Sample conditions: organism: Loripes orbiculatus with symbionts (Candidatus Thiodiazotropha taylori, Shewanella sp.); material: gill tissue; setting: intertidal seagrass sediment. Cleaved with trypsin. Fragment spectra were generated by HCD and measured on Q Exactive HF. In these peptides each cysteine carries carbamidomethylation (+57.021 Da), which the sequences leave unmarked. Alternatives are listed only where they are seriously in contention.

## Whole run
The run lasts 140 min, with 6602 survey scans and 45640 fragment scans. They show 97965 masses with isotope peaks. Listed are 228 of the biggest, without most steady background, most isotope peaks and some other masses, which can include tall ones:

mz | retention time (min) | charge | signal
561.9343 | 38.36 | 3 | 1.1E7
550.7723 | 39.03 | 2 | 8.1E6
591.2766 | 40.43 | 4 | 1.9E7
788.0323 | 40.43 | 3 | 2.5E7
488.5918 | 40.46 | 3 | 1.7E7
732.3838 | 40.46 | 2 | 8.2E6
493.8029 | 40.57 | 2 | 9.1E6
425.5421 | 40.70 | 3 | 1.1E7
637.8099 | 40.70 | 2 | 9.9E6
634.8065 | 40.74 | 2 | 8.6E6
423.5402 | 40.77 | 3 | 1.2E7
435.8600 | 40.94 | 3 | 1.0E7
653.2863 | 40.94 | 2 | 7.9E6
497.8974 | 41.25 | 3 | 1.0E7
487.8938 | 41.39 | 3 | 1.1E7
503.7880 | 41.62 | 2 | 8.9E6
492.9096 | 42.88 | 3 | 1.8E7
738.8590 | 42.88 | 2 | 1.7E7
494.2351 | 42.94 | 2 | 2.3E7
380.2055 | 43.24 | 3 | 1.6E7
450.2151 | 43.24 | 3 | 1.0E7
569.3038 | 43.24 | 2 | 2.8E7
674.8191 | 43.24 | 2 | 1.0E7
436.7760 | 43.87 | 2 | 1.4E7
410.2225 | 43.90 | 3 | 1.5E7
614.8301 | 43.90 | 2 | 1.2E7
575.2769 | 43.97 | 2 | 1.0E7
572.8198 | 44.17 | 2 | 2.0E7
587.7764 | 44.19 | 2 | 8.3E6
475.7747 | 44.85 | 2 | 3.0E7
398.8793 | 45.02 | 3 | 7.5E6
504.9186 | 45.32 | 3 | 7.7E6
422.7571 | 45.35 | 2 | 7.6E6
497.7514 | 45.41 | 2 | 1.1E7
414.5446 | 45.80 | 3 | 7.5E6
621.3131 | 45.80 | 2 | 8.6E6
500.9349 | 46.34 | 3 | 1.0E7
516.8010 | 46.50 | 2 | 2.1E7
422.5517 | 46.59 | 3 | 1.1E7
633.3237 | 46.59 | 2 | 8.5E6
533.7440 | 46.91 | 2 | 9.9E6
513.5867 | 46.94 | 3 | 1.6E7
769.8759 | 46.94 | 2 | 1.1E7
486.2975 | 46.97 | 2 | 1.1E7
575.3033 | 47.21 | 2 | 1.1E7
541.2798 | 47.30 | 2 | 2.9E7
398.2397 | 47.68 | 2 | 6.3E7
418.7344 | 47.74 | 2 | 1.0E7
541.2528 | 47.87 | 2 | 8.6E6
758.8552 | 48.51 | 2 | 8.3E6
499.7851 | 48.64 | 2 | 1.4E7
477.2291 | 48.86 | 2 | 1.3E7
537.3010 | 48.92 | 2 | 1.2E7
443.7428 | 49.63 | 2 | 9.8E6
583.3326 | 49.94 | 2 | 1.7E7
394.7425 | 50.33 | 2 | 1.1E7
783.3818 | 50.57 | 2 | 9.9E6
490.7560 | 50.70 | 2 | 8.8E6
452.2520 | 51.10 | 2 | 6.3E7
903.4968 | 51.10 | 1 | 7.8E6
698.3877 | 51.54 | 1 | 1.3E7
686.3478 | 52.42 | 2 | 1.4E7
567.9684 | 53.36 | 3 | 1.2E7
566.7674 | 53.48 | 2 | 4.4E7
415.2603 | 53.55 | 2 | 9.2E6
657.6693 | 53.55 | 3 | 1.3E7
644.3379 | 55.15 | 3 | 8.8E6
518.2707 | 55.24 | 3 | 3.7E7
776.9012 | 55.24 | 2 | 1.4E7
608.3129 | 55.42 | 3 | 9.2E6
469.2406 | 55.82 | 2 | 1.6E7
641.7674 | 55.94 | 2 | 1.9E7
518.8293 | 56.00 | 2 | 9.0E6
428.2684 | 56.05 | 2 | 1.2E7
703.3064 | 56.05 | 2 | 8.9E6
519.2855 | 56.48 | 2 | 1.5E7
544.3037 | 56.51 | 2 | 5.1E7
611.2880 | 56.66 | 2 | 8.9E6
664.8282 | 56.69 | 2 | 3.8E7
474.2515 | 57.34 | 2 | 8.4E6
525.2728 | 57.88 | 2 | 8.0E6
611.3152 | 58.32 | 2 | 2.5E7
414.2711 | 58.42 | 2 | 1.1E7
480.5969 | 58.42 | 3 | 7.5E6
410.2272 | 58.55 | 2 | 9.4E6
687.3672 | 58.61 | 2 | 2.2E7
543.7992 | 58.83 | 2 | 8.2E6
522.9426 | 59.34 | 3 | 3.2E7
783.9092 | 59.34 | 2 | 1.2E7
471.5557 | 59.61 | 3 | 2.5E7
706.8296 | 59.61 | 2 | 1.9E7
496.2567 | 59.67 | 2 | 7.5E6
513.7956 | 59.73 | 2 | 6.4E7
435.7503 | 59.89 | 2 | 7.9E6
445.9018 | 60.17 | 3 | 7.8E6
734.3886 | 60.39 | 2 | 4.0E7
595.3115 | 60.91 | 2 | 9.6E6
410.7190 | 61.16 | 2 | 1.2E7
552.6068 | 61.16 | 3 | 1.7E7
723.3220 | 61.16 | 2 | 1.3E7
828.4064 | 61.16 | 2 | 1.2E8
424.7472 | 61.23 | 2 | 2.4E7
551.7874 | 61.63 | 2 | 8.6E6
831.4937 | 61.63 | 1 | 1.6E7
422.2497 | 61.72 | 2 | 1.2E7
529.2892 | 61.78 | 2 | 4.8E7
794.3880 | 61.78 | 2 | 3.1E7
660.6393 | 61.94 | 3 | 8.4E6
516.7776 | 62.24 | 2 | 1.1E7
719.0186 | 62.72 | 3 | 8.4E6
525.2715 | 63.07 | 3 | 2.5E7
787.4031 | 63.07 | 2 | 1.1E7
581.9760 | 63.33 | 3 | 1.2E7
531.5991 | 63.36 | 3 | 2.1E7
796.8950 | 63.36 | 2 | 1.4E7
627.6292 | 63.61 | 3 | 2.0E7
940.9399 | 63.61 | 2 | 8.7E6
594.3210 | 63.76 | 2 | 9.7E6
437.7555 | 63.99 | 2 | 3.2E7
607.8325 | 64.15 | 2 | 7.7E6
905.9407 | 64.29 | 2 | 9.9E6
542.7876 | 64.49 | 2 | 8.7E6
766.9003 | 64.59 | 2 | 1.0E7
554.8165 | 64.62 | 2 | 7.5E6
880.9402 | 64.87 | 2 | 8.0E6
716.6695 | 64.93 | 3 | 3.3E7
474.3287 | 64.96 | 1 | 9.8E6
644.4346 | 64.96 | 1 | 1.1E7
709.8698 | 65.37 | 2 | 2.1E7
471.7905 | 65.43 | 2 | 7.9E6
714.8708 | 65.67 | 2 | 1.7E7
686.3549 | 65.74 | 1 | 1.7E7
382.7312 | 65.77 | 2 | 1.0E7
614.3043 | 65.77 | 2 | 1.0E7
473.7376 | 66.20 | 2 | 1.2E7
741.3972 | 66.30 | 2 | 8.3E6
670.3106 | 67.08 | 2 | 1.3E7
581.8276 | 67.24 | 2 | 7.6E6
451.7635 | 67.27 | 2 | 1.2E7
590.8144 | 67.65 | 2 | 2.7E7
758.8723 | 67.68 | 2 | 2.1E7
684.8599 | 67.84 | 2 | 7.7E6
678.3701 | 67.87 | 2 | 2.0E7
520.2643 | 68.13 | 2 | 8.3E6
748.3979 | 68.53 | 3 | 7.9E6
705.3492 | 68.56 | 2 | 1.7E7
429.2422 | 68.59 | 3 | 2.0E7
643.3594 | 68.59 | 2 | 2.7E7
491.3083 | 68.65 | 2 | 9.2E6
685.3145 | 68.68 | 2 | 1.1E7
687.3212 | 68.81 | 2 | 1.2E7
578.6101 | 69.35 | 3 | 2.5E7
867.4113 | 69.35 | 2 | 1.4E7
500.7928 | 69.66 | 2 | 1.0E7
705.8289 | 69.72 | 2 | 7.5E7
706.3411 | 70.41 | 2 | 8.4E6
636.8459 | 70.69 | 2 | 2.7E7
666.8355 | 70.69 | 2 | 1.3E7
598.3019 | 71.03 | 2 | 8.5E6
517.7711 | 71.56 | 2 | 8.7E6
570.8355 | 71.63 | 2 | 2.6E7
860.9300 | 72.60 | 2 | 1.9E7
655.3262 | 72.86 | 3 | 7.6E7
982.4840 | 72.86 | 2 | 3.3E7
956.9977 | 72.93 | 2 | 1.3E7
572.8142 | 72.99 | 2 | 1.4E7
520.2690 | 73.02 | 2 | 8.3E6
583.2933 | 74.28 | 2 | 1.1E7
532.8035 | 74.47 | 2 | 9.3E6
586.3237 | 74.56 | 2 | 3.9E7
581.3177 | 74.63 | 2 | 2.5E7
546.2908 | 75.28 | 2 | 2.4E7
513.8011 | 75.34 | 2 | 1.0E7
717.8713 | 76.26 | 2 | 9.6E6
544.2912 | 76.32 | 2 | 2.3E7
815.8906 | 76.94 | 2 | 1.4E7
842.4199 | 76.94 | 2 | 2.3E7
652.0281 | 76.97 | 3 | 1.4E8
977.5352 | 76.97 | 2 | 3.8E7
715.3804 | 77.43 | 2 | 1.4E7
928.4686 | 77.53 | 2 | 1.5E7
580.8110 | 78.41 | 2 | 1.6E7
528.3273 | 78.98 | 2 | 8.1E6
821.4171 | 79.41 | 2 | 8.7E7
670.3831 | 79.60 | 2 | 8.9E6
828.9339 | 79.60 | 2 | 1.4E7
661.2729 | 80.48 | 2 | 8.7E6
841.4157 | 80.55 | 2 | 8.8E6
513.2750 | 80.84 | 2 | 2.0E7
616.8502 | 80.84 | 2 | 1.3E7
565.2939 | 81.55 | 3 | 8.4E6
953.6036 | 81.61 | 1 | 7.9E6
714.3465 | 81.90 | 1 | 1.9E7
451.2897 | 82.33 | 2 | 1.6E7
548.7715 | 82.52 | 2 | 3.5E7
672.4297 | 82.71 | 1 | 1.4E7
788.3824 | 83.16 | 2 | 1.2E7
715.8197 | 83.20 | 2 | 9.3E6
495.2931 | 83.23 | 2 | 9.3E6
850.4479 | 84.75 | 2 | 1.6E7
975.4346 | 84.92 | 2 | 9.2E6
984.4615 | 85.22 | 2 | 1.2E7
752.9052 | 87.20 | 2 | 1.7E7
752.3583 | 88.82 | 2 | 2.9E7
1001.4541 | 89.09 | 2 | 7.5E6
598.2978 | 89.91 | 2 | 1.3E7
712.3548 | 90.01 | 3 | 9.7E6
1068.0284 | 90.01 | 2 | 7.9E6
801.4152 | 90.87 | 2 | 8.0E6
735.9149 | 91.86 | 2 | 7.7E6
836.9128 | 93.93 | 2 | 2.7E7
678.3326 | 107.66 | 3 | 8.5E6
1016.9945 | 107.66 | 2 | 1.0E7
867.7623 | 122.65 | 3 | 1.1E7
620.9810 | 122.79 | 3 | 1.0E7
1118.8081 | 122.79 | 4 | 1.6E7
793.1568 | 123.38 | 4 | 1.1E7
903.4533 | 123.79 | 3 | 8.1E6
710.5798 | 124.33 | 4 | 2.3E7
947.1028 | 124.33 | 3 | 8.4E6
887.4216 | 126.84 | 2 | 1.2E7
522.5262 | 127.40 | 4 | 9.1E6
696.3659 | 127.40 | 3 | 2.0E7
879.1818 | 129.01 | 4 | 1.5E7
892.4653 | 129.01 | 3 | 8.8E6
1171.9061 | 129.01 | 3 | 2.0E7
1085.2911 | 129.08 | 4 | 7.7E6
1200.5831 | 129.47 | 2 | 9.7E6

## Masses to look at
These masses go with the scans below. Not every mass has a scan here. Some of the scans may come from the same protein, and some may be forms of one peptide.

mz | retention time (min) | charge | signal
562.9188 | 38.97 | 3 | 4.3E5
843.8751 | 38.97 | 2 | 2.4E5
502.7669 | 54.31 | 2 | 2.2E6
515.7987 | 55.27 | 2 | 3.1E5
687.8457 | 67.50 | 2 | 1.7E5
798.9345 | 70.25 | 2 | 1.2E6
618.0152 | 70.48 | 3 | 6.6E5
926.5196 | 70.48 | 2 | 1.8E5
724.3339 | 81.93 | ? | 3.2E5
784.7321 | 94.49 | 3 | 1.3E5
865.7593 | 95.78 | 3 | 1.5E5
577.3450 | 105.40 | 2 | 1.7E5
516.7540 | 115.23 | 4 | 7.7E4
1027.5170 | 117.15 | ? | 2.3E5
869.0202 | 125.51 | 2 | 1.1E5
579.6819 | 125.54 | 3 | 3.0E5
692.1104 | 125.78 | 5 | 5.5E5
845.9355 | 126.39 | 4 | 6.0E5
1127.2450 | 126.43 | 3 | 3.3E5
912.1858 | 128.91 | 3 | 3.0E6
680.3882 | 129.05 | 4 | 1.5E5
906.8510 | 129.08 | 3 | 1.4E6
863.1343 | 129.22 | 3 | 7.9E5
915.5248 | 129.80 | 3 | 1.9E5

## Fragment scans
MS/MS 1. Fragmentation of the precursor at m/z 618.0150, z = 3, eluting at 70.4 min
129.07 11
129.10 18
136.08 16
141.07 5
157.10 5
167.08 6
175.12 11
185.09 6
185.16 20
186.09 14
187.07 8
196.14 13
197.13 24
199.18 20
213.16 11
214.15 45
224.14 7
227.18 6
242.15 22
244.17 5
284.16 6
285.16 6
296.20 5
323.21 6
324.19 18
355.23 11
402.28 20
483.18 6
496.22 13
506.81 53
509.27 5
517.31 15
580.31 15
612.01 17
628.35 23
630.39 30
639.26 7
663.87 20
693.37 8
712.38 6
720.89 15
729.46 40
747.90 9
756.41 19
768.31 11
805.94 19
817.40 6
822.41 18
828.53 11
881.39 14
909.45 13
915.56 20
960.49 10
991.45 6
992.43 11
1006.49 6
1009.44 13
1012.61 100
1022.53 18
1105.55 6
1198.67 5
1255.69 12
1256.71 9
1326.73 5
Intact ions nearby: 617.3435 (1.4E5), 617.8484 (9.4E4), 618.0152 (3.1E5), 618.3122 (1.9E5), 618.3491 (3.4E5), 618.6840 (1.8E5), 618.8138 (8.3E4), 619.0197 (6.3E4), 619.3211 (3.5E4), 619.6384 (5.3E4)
Sequences that fit: {"QIVANAGGEPSVVLDKVR": "high, 99%"}
Identified fragments:
  129.07 int. AG
  157.10 int. PS-CO
  167.08 int. PS-H2O
  175.12 y1
  185.09 int. PS
  185.16 int. IV-CO
  186.09 int. AN
  187.07 int. GE
  213.16 int. IV
  214.15 a2
  224.14 b2-H2O
  242.15 b2
  284.16 int. PSV
  285.16 int. VAN
  323.21 b3-H2O
  324.19 b3-NH3
  402.28 y3
  506.81 y9++
  509.27 b5-NH3
  517.31 y4
  580.31 b6-NH3
  612.01 prec-H2O+++
  628.35 y12++
  630.39 y5
  663.87 y13++
  693.37 b8-H2O
  712.38 y14-NH3++
  720.89 y14++
  729.46 y6
  747.90 y15-NH3++
  756.41 y15++
  805.94 y16++
  822.41 b9-H2O
  828.53 y7
  915.56 y8
  1006.49 b11-H2O
  1012.61 y9
  1105.55 b12-H2O
  1198.67 y11
  1255.69 y12
  1326.73 y13

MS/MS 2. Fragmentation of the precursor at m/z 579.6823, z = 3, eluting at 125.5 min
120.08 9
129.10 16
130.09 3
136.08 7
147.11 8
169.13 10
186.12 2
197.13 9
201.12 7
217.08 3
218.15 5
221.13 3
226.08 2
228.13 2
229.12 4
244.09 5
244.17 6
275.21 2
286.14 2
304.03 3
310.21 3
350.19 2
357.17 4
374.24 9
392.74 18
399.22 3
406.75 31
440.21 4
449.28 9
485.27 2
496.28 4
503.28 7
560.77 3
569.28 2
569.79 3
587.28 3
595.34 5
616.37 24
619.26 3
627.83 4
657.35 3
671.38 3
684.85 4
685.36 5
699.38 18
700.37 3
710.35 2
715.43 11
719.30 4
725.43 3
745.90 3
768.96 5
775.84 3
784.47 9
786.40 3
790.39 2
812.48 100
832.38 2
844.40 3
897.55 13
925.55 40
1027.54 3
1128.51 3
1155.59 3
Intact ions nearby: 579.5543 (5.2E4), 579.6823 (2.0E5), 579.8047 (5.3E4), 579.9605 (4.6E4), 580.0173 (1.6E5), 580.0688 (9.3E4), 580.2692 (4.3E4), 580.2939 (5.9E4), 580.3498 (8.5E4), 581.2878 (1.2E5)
Sequences that fit: {"ISNIRDLLPVLEGVAK": "high, 99%"}
Identified fragments:
  129.10 y1-H2O
  130.09 y1-NH3
  147.11 y1
  169.13 int. PV-CO
  197.13 int. PV
  201.12 b2
  218.15 y2
  228.13 int. NI
  229.12 int. DL
  286.14 int. EGV
  310.21 int. LPV
  350.19 b6++
  357.17 int. EGVA
  374.24 y4
  399.22 int. VLEG
  406.75 y8++
  485.27 y5-H2O
  496.28 int. PVLEG
  503.28 y5
  595.34 int. PVLEGV
  616.37 y6
  671.38 a6
  699.38 b6
  715.43 y7
  768.96 y14++
  897.55 a8
  925.55 b8

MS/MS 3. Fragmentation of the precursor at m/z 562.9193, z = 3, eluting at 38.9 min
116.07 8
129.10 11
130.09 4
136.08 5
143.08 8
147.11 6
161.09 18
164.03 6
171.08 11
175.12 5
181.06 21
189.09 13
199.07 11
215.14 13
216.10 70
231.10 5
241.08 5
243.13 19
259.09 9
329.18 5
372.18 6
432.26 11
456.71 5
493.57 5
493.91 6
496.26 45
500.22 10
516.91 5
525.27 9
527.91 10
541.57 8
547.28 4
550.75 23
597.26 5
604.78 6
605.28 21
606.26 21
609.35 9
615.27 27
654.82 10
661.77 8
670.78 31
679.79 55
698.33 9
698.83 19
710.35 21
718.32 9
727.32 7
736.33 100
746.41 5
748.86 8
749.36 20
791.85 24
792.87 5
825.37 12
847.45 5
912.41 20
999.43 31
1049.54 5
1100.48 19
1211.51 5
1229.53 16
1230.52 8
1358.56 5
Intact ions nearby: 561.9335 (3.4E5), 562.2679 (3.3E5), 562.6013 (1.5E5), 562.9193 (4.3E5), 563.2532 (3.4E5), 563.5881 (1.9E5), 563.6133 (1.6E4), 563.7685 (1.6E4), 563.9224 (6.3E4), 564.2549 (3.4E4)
Sequences that fit: {"SQIEETSSDYDREK": "high, 99%"}
Identified fragments:
  129.10 y1-H2O
  130.09 y1-NH3
  136.08 immonium Y
  147.11 y1
  161.09 int. TS-CO
  171.08 int. TS-H2O
  189.09 int. TS
  199.07 b2-NH3
  215.14 int. IE-CO
  216.10 b2
  231.10 int. ET
  241.08 int. EE-H2O
  243.13 int. IE
  259.09 int. EE
  329.18 b3
  372.18 int. IEE
  432.26 y3
  456.71 y7++
  500.22 y8++
  547.28 y4
  550.75 y9++
  606.26 y10-H2O++
  615.27 y10++
  670.78 y11-H2O++
  679.79 y11++
  710.35 y5
  727.32 y12-H2O++
  736.33 y12++
  791.85 y13-NH3++
  825.37 y6
  912.41 y7
  999.43 y8
  1100.48 y9
  1211.51 y10-H2O
  1229.53 y10
  1358.56 y11

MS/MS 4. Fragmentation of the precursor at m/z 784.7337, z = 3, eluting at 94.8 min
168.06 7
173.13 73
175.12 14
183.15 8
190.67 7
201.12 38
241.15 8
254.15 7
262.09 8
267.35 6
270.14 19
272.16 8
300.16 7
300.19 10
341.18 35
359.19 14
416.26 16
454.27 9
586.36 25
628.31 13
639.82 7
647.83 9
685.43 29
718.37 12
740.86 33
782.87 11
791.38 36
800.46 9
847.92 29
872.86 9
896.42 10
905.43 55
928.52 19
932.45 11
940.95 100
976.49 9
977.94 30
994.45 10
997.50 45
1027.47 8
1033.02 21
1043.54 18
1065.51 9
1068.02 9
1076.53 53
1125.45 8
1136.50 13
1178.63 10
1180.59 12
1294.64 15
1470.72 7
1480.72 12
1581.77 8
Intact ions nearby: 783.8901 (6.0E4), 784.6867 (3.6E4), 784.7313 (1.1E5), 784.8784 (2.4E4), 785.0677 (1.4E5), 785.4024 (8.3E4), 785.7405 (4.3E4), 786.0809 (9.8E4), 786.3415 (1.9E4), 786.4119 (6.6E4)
Sequences that fit: {"SLSALADLTGENHDQDVGIGIAR": "high, 99%"}
Identified fragments:
  173.13 a2
  175.12 y1
  201.12 b2
  254.15 int. LSA-H2O
  270.14 b3-H2O
  272.16 int. LSA
  341.18 b4-H2O
  359.19 b4
  416.26 y4
  454.27 b5-H2O
  586.36 y6
  647.83 y12++
  685.43 y7
  740.86 y14++
  782.87 y15-NH3++
  791.38 y15++
  800.46 y8
  847.92 y16++
  896.42 y17-H2O++
  905.43 y17++
  928.52 y9
  932.45 y18-NH3++
  940.95 y18++
  997.50 y19++
  1033.02 y20++
  1043.54 y10
  1068.02 y21-NH3++
  1076.53 y21++
  1180.59 y11
  1294.64 y12
  1480.72 y14
  1581.77 y15

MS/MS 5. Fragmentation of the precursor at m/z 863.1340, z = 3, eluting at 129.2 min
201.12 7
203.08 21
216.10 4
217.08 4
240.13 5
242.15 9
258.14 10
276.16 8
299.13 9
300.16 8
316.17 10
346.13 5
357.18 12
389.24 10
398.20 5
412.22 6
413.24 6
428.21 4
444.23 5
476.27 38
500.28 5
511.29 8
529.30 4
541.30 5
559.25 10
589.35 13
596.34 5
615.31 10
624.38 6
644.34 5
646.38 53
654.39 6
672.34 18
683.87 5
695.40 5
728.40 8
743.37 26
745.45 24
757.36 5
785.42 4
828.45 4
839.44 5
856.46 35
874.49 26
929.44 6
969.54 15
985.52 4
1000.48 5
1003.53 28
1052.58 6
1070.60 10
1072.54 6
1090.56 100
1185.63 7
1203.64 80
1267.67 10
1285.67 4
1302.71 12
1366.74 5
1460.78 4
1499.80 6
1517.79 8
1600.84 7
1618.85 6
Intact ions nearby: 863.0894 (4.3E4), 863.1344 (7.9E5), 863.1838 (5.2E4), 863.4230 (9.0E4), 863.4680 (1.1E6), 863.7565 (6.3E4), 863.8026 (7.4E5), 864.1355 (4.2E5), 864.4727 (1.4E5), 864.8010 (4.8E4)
Sequences that fit: {"AMLQDIAILTGGTVISEEVGLSLEK": "high, 99%"}
Identified fragments:
  201.12 int. TV
  203.08 b2
  216.10 int. TGG
  217.08 int. SE
  242.15 int. LQ
  258.14 y2-H2O
  276.16 y2
  300.16 int. DIA
  316.17 b3
  346.13 int. SEE
  357.18 int. LQD
  389.24 y3
  413.24 int. DIAI
  428.21 int. QDIA
  444.23 b4
  476.27 y4
  559.25 b5
  589.35 y5
  644.34 a6
  646.38 y6
  672.34 b6
  743.37 b7
  745.45 y7
  839.44 b8-NH3
  856.46 b8
  874.49 y8
  969.54 b9
  985.52 y9-H2O
  1003.53 y9
  1052.58 b10-H2O
  1070.60 b10
  1072.54 y10-H2O
  1090.56 y10
  1185.63 y11-H2O
  1203.64 y11
  1267.67 b13-H2O
  1285.67 b13
  1302.71 y12
  1366.74 b14-H2O
  1460.78 y14
  1499.80 y15-H2O
  1517.79 y15
  1600.84 y16-H2O
  1618.85 y16

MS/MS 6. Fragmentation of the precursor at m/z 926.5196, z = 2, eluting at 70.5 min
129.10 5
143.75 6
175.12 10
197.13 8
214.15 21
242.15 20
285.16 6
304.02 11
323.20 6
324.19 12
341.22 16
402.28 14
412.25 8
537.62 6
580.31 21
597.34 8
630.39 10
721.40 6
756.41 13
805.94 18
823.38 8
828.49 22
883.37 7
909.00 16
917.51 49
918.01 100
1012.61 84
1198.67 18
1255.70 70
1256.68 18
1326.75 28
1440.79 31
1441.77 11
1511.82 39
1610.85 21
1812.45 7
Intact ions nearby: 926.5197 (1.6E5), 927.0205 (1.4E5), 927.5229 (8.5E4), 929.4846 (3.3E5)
The same neutral mass as scan 1, in a different charge state and at about the same time. Shared peaks include scan 1's y1, y3, y5, y9, y11, y12, y15++ and y16++.
Sequences that fit: {"QIVANAGGEPSVVLDKVR": "high, 99%"}
Identified fragments:
  175.12 y1
  214.15 a2
  242.15 b2
  285.16 int. VAN
  323.20 b3-H2O
  324.19 b3-NH3
  341.22 b3
  402.28 y3
  412.25 b4
  580.31 b6-NH3
  597.34 b6
  630.39 y5
  756.41 y15++
  805.94 y16++
  823.38 b9-NH3
  917.51 prec-H2O++
  918.01 prec-NH3++
  1012.61 y9
  1198.67 y11
  1255.70 y12
  1440.79 y14
  1511.82 y15

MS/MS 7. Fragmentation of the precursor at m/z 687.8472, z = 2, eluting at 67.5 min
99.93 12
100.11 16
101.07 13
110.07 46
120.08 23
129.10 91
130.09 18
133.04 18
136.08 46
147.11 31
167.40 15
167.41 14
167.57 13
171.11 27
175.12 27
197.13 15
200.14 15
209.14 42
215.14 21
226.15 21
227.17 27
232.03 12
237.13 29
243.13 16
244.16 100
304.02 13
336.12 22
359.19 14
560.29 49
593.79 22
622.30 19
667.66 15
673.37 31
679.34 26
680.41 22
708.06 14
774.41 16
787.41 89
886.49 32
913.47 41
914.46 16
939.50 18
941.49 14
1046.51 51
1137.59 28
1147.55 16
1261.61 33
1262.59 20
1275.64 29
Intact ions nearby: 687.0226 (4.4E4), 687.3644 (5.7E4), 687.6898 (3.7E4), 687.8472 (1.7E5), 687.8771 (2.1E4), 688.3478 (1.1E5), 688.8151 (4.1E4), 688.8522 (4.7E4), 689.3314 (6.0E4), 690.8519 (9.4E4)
Sequences that fit: {"IGGTCVNLGCVPK": "low, 50%", "LGGTCVNLGCVPK": "low, 50%"}
The I/L forms fit the peaks equally well.
Identified fragments (best match):
  129.10 y1-H2O
  130.09 y1-NH3
  133.04 immonium C(cam)
  147.11 y1
  171.11 b2
  197.13 int. VP
  200.14 a3
  226.15 y2-H2O
  244.16 y2
  560.29 y5
  593.79 y11-H2O++
  622.30 y12-H2O++
  673.37 y6
  679.34 prec-NH3++
  787.41 y7
  886.49 y8
  1046.51 y9
  1147.55 y10
  1261.61 y12

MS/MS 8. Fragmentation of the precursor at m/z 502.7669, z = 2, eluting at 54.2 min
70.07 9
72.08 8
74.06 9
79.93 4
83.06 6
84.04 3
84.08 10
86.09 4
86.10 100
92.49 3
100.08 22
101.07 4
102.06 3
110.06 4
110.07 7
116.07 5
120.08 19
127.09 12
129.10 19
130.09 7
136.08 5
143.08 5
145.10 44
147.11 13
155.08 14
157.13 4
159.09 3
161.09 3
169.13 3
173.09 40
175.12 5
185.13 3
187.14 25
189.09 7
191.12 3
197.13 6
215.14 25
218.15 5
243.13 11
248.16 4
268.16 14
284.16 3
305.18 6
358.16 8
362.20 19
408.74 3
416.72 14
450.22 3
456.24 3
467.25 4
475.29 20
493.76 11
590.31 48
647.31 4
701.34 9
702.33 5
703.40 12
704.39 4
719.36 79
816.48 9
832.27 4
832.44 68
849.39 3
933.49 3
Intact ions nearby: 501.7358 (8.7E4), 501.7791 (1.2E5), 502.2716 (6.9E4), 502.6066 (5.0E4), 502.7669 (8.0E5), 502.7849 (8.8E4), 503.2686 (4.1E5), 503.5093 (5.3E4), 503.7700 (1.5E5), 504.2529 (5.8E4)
Sequences that fit: unidentified

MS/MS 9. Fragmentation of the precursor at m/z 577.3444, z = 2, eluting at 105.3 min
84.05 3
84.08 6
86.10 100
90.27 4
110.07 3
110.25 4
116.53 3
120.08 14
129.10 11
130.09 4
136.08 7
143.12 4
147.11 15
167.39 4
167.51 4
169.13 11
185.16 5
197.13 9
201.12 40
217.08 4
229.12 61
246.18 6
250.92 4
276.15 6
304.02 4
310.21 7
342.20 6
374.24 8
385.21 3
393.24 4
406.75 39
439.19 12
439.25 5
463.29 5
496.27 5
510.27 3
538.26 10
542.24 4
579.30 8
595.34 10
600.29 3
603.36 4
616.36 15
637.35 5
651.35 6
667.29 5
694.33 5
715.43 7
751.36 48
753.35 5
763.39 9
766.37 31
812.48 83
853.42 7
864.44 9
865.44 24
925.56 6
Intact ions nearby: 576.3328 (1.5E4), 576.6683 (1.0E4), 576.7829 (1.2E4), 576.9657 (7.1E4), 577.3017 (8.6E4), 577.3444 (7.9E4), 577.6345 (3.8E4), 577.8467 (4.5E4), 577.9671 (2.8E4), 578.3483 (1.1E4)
Compared with scan 2, the neutral mass is about 583.35 Da lighter. Shared peaks include scan 2's y1, y4, y6, y7 and y8++. Shifted by that mass: scan 2's b8 to 342.20 (b3 here).
Sequences that fit: {"DLLPVLEGVAK": "high, 98%"}
Identified fragments:
  84.05 immonium E-H2O
  84.08 immonium K-NH3
  86.10 immonium L/I
  129.10 y1-H2O
  130.09 y1-NH3
  147.11 y1
  169.13 int. PV-CO
  197.13 int. PV
  201.12 a2
  229.12 b2
  310.21 int. LPV
  342.20 b3
  374.24 y4
  406.75 y8++
  439.25 b4
  463.29 y9++
  496.27 int. PVLEG
  595.34 int. PVLEGV
  616.36 y6
  715.43 y7
  812.48 y8
  925.56 y9

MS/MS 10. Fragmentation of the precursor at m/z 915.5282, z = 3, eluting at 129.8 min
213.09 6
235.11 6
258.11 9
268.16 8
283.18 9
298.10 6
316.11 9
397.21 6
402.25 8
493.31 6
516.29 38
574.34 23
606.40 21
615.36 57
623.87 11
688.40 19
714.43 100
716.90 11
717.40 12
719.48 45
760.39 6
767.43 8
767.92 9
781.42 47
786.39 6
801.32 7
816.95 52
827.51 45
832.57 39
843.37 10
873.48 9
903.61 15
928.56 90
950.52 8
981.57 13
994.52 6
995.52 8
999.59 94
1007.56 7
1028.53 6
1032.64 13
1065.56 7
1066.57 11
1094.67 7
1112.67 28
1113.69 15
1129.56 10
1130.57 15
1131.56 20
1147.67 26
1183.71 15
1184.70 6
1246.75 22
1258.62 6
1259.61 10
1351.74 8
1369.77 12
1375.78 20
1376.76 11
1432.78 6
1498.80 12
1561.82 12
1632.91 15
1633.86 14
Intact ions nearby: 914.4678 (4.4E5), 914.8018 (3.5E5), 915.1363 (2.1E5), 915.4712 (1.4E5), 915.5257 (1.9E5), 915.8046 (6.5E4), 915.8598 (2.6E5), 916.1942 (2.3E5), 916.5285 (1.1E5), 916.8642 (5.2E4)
Sequences that fit: {"(+26.02)-AGKPLLIIAEDVEGEALATLVVNNLR": "low, 45%", "other": "low, 55%"}
Identified fragments:
  258.11 int. GEA
  283.18 b3
  298.10 int. AED-H2O
  316.11 int. AED
  402.25 y3
  493.31 b5
  516.29 y4
  574.34 b11++
  606.40 b6
  615.36 y5
  623.87 b12++
  688.40 b13++
  714.43 y6
  716.90 b14++
  717.40 b14++ isotope
  719.48 b7
  781.42 b15++
  816.95 b16++
  827.51 y7
  832.57 b8
  873.48 b17++
  903.61 b9
  928.56 y8
  950.52 b19-H2O++
  981.57 y9-H2O
  999.59 y9
  1007.56 b20-NH3++
  1032.64 b10
  1094.67 y10-H2O
  1112.67 y10
  1147.67 b11
  1183.71 y11
  1246.75 b12
  1369.77 y13
  1375.78 b13

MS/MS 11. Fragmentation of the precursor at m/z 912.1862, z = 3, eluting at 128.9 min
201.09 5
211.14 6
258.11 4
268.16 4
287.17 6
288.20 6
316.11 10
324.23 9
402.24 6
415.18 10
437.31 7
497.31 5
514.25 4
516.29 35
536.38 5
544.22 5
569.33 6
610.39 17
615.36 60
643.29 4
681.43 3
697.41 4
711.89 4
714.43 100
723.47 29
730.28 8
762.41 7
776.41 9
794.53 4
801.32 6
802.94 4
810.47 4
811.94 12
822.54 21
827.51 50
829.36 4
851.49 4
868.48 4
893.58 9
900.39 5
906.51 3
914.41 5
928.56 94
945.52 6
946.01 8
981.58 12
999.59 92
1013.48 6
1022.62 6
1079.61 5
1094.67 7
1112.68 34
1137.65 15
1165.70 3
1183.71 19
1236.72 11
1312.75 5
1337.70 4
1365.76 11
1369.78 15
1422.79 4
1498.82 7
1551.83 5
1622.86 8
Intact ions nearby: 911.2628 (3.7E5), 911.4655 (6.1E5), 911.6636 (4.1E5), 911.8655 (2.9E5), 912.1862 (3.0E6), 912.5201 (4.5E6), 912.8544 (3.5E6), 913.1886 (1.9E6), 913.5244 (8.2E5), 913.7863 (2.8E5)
Sequences that fit: {"AGKP(+15.99)LLIIAEDVEGEALATLVVNNLR": "medium, 65%", "other": "very low, 35%"}
Identified fragments:
  201.09 int. AE
  258.11 int. GEA
  288.20 y2
  316.11 int. AED
  402.24 y3
  415.18 int. AEDV
  516.29 y4
  569.33 b11++
  615.36 y5
  711.89 b14++
  714.43 y6
  776.41 b15++
  802.94 b16-H2O++
  811.94 b16++
  822.54 b8
  827.51 y7
  868.48 b17++
  893.58 b9
  906.51 prec-NH3+++
  928.56 y8
  945.52 b19-H2O++
  946.01 b19-NH3++
  981.58 y9-H2O
  999.59 y9
  1022.62 b10
  1094.67 y10-H2O
  1112.68 y10
  1137.65 b11
  1165.70 y11-H2O
  1183.71 y11
  1236.72 b12
  1312.75 y12
  1365.76 b13
  1369.78 y13
  1422.79 b14
  1498.82 y14
  1551.83 b15
  1622.86 b16

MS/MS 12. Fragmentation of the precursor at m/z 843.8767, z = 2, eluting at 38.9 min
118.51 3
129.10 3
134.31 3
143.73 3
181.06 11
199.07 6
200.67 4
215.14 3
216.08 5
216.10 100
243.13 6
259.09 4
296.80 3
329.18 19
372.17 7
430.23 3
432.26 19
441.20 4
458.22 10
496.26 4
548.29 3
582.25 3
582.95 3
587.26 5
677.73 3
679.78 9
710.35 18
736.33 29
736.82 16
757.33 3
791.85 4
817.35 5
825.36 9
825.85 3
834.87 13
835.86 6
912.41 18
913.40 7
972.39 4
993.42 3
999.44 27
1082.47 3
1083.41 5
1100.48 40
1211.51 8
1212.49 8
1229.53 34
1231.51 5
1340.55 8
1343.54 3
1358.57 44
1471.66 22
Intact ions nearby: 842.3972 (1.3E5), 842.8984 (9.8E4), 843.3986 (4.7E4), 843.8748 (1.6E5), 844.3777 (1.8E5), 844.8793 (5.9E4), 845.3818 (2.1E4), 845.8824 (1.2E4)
Same neutral mass as scan 3, at another charge and at about the same time. Shared peaks include scan 3's y6, y7, y8, y9, y10, y11, y11++ and y12++.
Sequences that fit: {"SQIEETSSDYDREK": "high, 99%"}
Identified fragments:
  129.10 y1-H2O
  199.07 b2-NH3
  215.14 int. IE-CO
  216.10 b2
  243.13 int. IE
  259.09 int. EE
  329.18 b3
  372.17 int. IEE
  430.23 a4
  432.26 y3
  441.20 b4-NH3
  458.22 b4
  587.26 b5
  679.78 y11++
  710.35 y5
  736.33 y12++
  757.33 b7-H2O
  791.85 y13-NH3++
  825.36 y6
  834.87 prec-H2O++
  912.41 y7
  999.44 y8
  1082.47 y9-H2O
  1100.48 y9
  1211.51 y10-H2O
  1212.49 y10-NH3
  1229.53 y10
  1340.55 y11-H2O
  1358.57 y11
  1471.66 y12

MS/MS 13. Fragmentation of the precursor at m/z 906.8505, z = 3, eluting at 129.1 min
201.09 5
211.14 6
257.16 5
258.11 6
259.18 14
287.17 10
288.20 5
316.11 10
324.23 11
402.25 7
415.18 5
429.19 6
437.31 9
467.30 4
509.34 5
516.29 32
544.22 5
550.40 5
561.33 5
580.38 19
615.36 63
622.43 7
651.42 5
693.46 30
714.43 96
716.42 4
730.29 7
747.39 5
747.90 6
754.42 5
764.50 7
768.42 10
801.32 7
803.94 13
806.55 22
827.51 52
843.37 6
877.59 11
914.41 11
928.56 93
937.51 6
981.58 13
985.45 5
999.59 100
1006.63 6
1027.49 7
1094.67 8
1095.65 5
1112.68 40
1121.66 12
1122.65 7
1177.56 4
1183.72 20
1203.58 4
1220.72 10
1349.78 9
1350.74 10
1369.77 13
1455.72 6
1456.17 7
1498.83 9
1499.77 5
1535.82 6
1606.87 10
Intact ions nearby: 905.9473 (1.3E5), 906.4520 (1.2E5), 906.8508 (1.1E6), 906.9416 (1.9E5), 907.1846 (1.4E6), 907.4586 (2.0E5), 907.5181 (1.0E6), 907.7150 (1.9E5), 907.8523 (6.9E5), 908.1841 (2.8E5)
Sequences that fit: {"AGKPLLIIAEDVEGEALATLVVNNLR": "high, 99%"}
Identified fragments:
  201.09 int. AE
  211.14 int. PL
  257.16 b3
  258.11 int. GEA
  288.20 y2
  316.11 int. AED
  324.23 int. PLL
  402.25 y3
  415.18 int. AEDV
  429.19 int. IAED
  437.31 int. PLLI
  467.30 b5
  516.29 y4
  550.40 int. PLLII
  561.33 b11++
  580.38 b6
  615.36 y5
  693.46 b7
  714.43 y6
  768.42 b15++
  803.94 b16++
  806.55 b8
  827.51 y7
  877.59 b9
  928.56 y8
  937.51 b19-H2O++
  981.58 y9-H2O
  999.59 y9
  1006.63 b10
  1094.67 y10-H2O
  1095.65 y10-NH3
  1112.68 y10
  1121.66 b11
  1183.72 y11
  1220.72 b12
  1369.77 y13
  1498.83 y14
  1535.82 b15
  1606.87 b16

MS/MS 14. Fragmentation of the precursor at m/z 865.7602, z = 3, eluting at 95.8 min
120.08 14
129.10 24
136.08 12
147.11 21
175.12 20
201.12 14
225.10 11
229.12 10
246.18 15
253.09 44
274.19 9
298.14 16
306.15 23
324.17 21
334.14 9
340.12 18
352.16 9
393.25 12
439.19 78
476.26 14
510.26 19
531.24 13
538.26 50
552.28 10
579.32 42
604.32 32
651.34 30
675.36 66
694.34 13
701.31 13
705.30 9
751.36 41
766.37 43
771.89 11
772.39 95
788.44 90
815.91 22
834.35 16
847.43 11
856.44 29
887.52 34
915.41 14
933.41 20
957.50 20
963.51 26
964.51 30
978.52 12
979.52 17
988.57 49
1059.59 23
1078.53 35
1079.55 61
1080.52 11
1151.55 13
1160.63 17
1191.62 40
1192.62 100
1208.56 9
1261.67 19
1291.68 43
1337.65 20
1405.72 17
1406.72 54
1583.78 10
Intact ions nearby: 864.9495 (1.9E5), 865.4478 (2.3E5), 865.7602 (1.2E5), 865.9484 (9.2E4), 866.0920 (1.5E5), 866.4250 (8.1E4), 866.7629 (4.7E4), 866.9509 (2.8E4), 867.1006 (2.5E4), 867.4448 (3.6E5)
Sequences that fit: {"EVSSQTSDVAGDGTTTATVLAQAMVR": "high, 99%"}
Identified fragments:
  175.12 y1
  201.12 a2
  229.12 b2
  274.19 y2
  298.14 b3-H2O
  476.26 y4
  531.24 b5
  604.32 y5
  675.36 y6
  701.31 b7-H2O
  788.44 y7
  834.35 b8
  887.52 y8
  915.41 b9-H2O
  933.41 b9
  988.57 y9
  1059.59 y10
  1160.63 y11
  1261.67 y12

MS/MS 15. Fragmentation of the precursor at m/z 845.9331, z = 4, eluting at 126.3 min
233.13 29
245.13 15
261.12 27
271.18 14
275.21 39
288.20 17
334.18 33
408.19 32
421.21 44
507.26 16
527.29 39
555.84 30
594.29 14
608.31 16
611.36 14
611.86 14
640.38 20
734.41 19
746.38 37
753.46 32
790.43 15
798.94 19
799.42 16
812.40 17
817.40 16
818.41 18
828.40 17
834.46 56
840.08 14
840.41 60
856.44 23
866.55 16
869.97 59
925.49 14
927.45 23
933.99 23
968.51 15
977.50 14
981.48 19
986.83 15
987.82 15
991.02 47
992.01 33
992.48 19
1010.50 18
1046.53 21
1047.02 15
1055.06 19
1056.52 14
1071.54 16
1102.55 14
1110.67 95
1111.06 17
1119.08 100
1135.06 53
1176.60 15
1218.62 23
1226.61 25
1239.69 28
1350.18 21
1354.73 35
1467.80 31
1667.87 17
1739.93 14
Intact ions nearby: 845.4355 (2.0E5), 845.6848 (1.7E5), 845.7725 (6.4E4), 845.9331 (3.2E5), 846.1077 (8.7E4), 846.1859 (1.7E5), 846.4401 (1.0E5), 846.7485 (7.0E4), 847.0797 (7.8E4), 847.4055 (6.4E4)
Sequences that fit: {"GYLSPYFVTNQQNQAAELDEPFILLHDKK at M+2": "fairly high, 85%", "GYLSPYFVTN(+0.98)QQNQAAELDEPFILLHDKK at M+1": "very low, 15%"}
The 1 Da shift has two readings: isotope or deamidation.
Identified fragments (best match):
  233.13 int. PY-CO
  245.13 int. PF
  261.12 int. PY
  275.21 y2
  334.18 b3
  408.19 int. PYF
  421.21 b4
  507.26 int. PYFV
  527.29 y4
  555.84 y9++
  608.31 int. PYFVT
  611.36 y10-H2O++
  611.86 y10-H2O++ isotope
  640.38 y5
  734.41 y12++
  746.38 y19+++
  753.46 y6
  790.43 y13-NH3++
  798.94 y13++
  828.40 b7
  834.46 y14++
  866.55 y7
  869.97 y15++
  925.49 y16-NH3++
  927.45 b8
  933.99 y16++
  986.83 y25+++
  991.02 y17++
  1010.50 b9-H2O
  1046.53 y18-NH3++
  1055.06 y18++
  1110.67 y9
  1119.08 y19++
  1226.61 y21++
  1239.69 y10
  1354.73 y11
  1467.80 y12
  1667.87 y14

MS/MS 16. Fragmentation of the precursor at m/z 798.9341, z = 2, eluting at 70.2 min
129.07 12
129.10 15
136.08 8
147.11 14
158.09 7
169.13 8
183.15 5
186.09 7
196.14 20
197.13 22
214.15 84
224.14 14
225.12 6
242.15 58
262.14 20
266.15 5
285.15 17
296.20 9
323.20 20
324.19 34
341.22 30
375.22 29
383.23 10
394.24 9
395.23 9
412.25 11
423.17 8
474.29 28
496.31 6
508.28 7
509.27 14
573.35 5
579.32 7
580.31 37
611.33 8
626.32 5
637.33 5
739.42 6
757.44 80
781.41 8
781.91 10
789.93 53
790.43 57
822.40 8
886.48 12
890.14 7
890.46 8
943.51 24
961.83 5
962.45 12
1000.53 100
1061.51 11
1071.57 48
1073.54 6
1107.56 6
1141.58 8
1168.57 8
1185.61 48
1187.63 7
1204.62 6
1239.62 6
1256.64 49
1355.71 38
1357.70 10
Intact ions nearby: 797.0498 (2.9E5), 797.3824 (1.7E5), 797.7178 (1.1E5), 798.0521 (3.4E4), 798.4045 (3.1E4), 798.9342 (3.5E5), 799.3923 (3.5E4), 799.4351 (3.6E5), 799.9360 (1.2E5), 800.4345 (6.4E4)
Compared with scan 1, the neutral mass is about 255.17 Da lighter. Recurring here: scan 1's b2. Moved by the same mass: scan 1's y3 to 147.11 (y1 here), y4 to 262.14 (y2 here), y5 to 375.22 (y3 here), y6 to 474.29 (y4 here), y7 to 573.35 (y5 here).
Sequences that fit: {"QIVANAGGEPSVVLDK": "high, 99%"}
Identified fragments:
  129.07 int. AG
  129.10 y1-H2O
  147.11 y1
  158.09 int. AN-CO
  186.09 int. AN
  214.15 a2
  224.14 b2-H2O
  225.12 b2-NH3
  242.15 b2
  262.14 y2
  285.15 int. VAN
  323.20 b3-H2O
  324.19 b3-NH3
  341.22 b3
  375.22 y3
  383.23 int. PSVV
  394.24 b4-H2O
  395.23 b4-NH3
  412.25 b4
  474.29 y4
  496.31 int. PSVVL
  508.28 b5-H2O
  509.27 b5-NH3
  573.35 y5
  579.32 b6-H2O
  580.31 b6-NH3
  611.33 int. PSVVLD
  637.33 b7-NH3
  757.44 y7
  789.93 prec-H2O++
  790.43 prec-H2O++ isotope
  886.48 y8
  943.51 y9
  1000.53 y10
  1071.57 y11
  1168.57 y12-NH3
  1185.61 y12
  1204.62 b13-H2O
  1239.62 y13-NH3
  1256.64 y13
  1355.71 y14

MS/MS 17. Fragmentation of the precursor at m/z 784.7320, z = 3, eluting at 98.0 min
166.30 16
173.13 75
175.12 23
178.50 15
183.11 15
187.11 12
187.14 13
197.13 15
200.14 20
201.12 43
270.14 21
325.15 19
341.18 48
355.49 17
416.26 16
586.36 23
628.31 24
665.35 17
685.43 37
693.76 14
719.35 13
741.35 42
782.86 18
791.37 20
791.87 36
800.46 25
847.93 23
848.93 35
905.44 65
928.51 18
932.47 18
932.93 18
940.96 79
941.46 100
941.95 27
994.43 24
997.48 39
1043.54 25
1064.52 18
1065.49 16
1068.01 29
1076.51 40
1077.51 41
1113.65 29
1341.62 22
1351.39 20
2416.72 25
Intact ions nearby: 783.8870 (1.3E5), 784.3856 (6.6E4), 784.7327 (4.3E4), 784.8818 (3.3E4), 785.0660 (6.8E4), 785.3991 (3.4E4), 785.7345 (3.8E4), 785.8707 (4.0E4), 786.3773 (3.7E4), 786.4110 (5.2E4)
Same precursor as scan 4, but 3 min later. The peaks in common include that scan's y8, y9, y10, y15++, y16++, y17++, y18++ and y21++.
Sequences that fit: {"SLSALADLTGENHDQDVGIGIAR": "high, 99%"}
Identified fragments:
  173.13 a2
  175.12 y1
  183.11 b2-H2O
  201.12 b2
  270.14 b3-H2O
  341.18 b4-H2O
  416.26 y4
  586.36 y6
  685.43 y7
  782.86 y15-NH3++
  791.37 y15++
  791.87 y15++ isotope
  800.46 y8
  847.93 y16++
  905.44 y17++
  928.51 y9
  940.96 y18++
  941.46 y18++ isotope
  997.48 b20++
  1043.54 y10
  1068.01 y21-NH3++
  1076.51 y21++

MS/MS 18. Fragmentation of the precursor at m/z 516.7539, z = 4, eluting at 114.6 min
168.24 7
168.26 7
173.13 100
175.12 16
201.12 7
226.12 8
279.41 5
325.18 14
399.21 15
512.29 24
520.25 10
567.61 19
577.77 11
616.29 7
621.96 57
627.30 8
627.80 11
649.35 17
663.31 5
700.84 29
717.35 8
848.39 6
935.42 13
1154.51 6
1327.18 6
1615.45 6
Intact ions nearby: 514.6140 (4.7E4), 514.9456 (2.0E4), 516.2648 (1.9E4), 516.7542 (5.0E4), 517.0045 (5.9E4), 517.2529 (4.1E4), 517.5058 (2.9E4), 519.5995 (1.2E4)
Sequences that fit: no confident match

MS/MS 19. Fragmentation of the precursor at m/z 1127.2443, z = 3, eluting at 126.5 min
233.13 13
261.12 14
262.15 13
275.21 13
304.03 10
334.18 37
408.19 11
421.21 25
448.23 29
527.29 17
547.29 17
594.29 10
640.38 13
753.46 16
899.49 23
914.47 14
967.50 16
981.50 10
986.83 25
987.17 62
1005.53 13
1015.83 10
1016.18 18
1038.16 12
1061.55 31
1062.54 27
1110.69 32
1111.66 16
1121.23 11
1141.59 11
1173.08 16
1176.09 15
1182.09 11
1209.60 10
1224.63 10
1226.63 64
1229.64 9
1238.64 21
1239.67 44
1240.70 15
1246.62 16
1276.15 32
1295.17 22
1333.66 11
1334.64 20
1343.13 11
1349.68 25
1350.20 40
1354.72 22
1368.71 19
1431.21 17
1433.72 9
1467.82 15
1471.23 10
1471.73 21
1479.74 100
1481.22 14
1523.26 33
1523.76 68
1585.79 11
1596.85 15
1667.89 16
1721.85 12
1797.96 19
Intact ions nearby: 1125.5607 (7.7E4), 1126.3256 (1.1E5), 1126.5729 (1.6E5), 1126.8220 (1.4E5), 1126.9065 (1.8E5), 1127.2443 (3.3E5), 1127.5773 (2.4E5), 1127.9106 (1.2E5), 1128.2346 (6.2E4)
Sequences that fit: {"GYLSPYFVTNQQNQAAELDEPFILLHDKK at M+1": "high, 99%"}
Identified fragments:
  275.21 y2
  334.18 b3
  421.21 b4
  527.29 y4
  640.38 y5
  753.46 y6
  1121.23 prec-NH3+++
  1176.09 y20++
  1226.63 y21++
  1276.15 y22++
  1349.68 y23++
  1354.72 y11
  1431.21 y24++
  1467.82 y12
  1471.23 y25-NH3++
  1471.73 y25-NH3++ isotope
  1479.74 y25++
  1523.26 y26++
  1523.76 y26++ isotope
  1596.85 y13
  1667.89 y14

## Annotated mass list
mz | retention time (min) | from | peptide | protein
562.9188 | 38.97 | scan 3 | SQIEETSSDYDREK | groL
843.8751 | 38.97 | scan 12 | SQIEETSSDYDREK | groL
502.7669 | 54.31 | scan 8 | unknown | -
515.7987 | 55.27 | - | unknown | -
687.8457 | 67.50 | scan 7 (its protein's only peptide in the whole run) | IGGTCVNLGCVPK (I or L uncertain) | FAD-dependent oxidoreductase (A0A9E4KD06) (rests on one peptide)
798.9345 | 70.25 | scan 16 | QIVANAGGEPSVVLDK | groL
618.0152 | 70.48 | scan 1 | QIVANAGGEPSVVLDKVR | groL
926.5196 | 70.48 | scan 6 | QIVANAGGEPSVVLDKVR | groL
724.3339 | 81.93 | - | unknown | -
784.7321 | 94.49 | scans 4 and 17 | SLSALADLTGENHDQDVGIGIAR | groL
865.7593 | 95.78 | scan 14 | EVSSQTSDVAGDGTTTATVLAQAMVR | groL
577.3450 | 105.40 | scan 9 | DLLPVLEGVAK | groL
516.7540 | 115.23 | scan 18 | unknown | -
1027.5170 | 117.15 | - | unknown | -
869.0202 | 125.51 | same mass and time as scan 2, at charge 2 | ISNIRDLLPVLEGVAK | groL
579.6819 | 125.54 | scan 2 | ISNIRDLLPVLEGVAK | groL
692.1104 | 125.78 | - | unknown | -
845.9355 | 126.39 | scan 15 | GYLSPYFVTNQQNQAAELDEPFILLHDKK at M+2 | groL
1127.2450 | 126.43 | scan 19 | GYLSPYFVTNQQNQAAELDEPFILLHDKK at M+1 | groL
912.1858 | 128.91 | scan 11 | AGKP(+15.99)LLIIAEDVEGEALATLVVNNLR (uncertain) | groL, if the peptide is right
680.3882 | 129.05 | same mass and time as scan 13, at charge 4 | AGKPLLIIAEDVEGEALATLVVNNLR | groL
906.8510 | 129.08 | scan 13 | AGKPLLIIAEDVEGEALATLVVNNLR | groL
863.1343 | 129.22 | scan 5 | AMLQDIAILTGGTVISEEVGLSLEK | groL
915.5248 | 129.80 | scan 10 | (+26.02)-AGKPLLIIAEDVEGEALATLVVNNLR (only a guess) | groL, if the peptide is right

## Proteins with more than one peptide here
- Scans 1, 2, 3, 4, 5, 6, 9, 12, 13, 14, 15, 16, 17 and 19: 10 peptides of 60 kDa chaperonin (groL, A0A9E4N4F0, Candidatus Thiodiazotropha). These scans cover residues 53-78, 175-245, 264-288, 328-341, 399-421 and 430-447 of its 524 residues. Scans 10 and 11 may belong here too.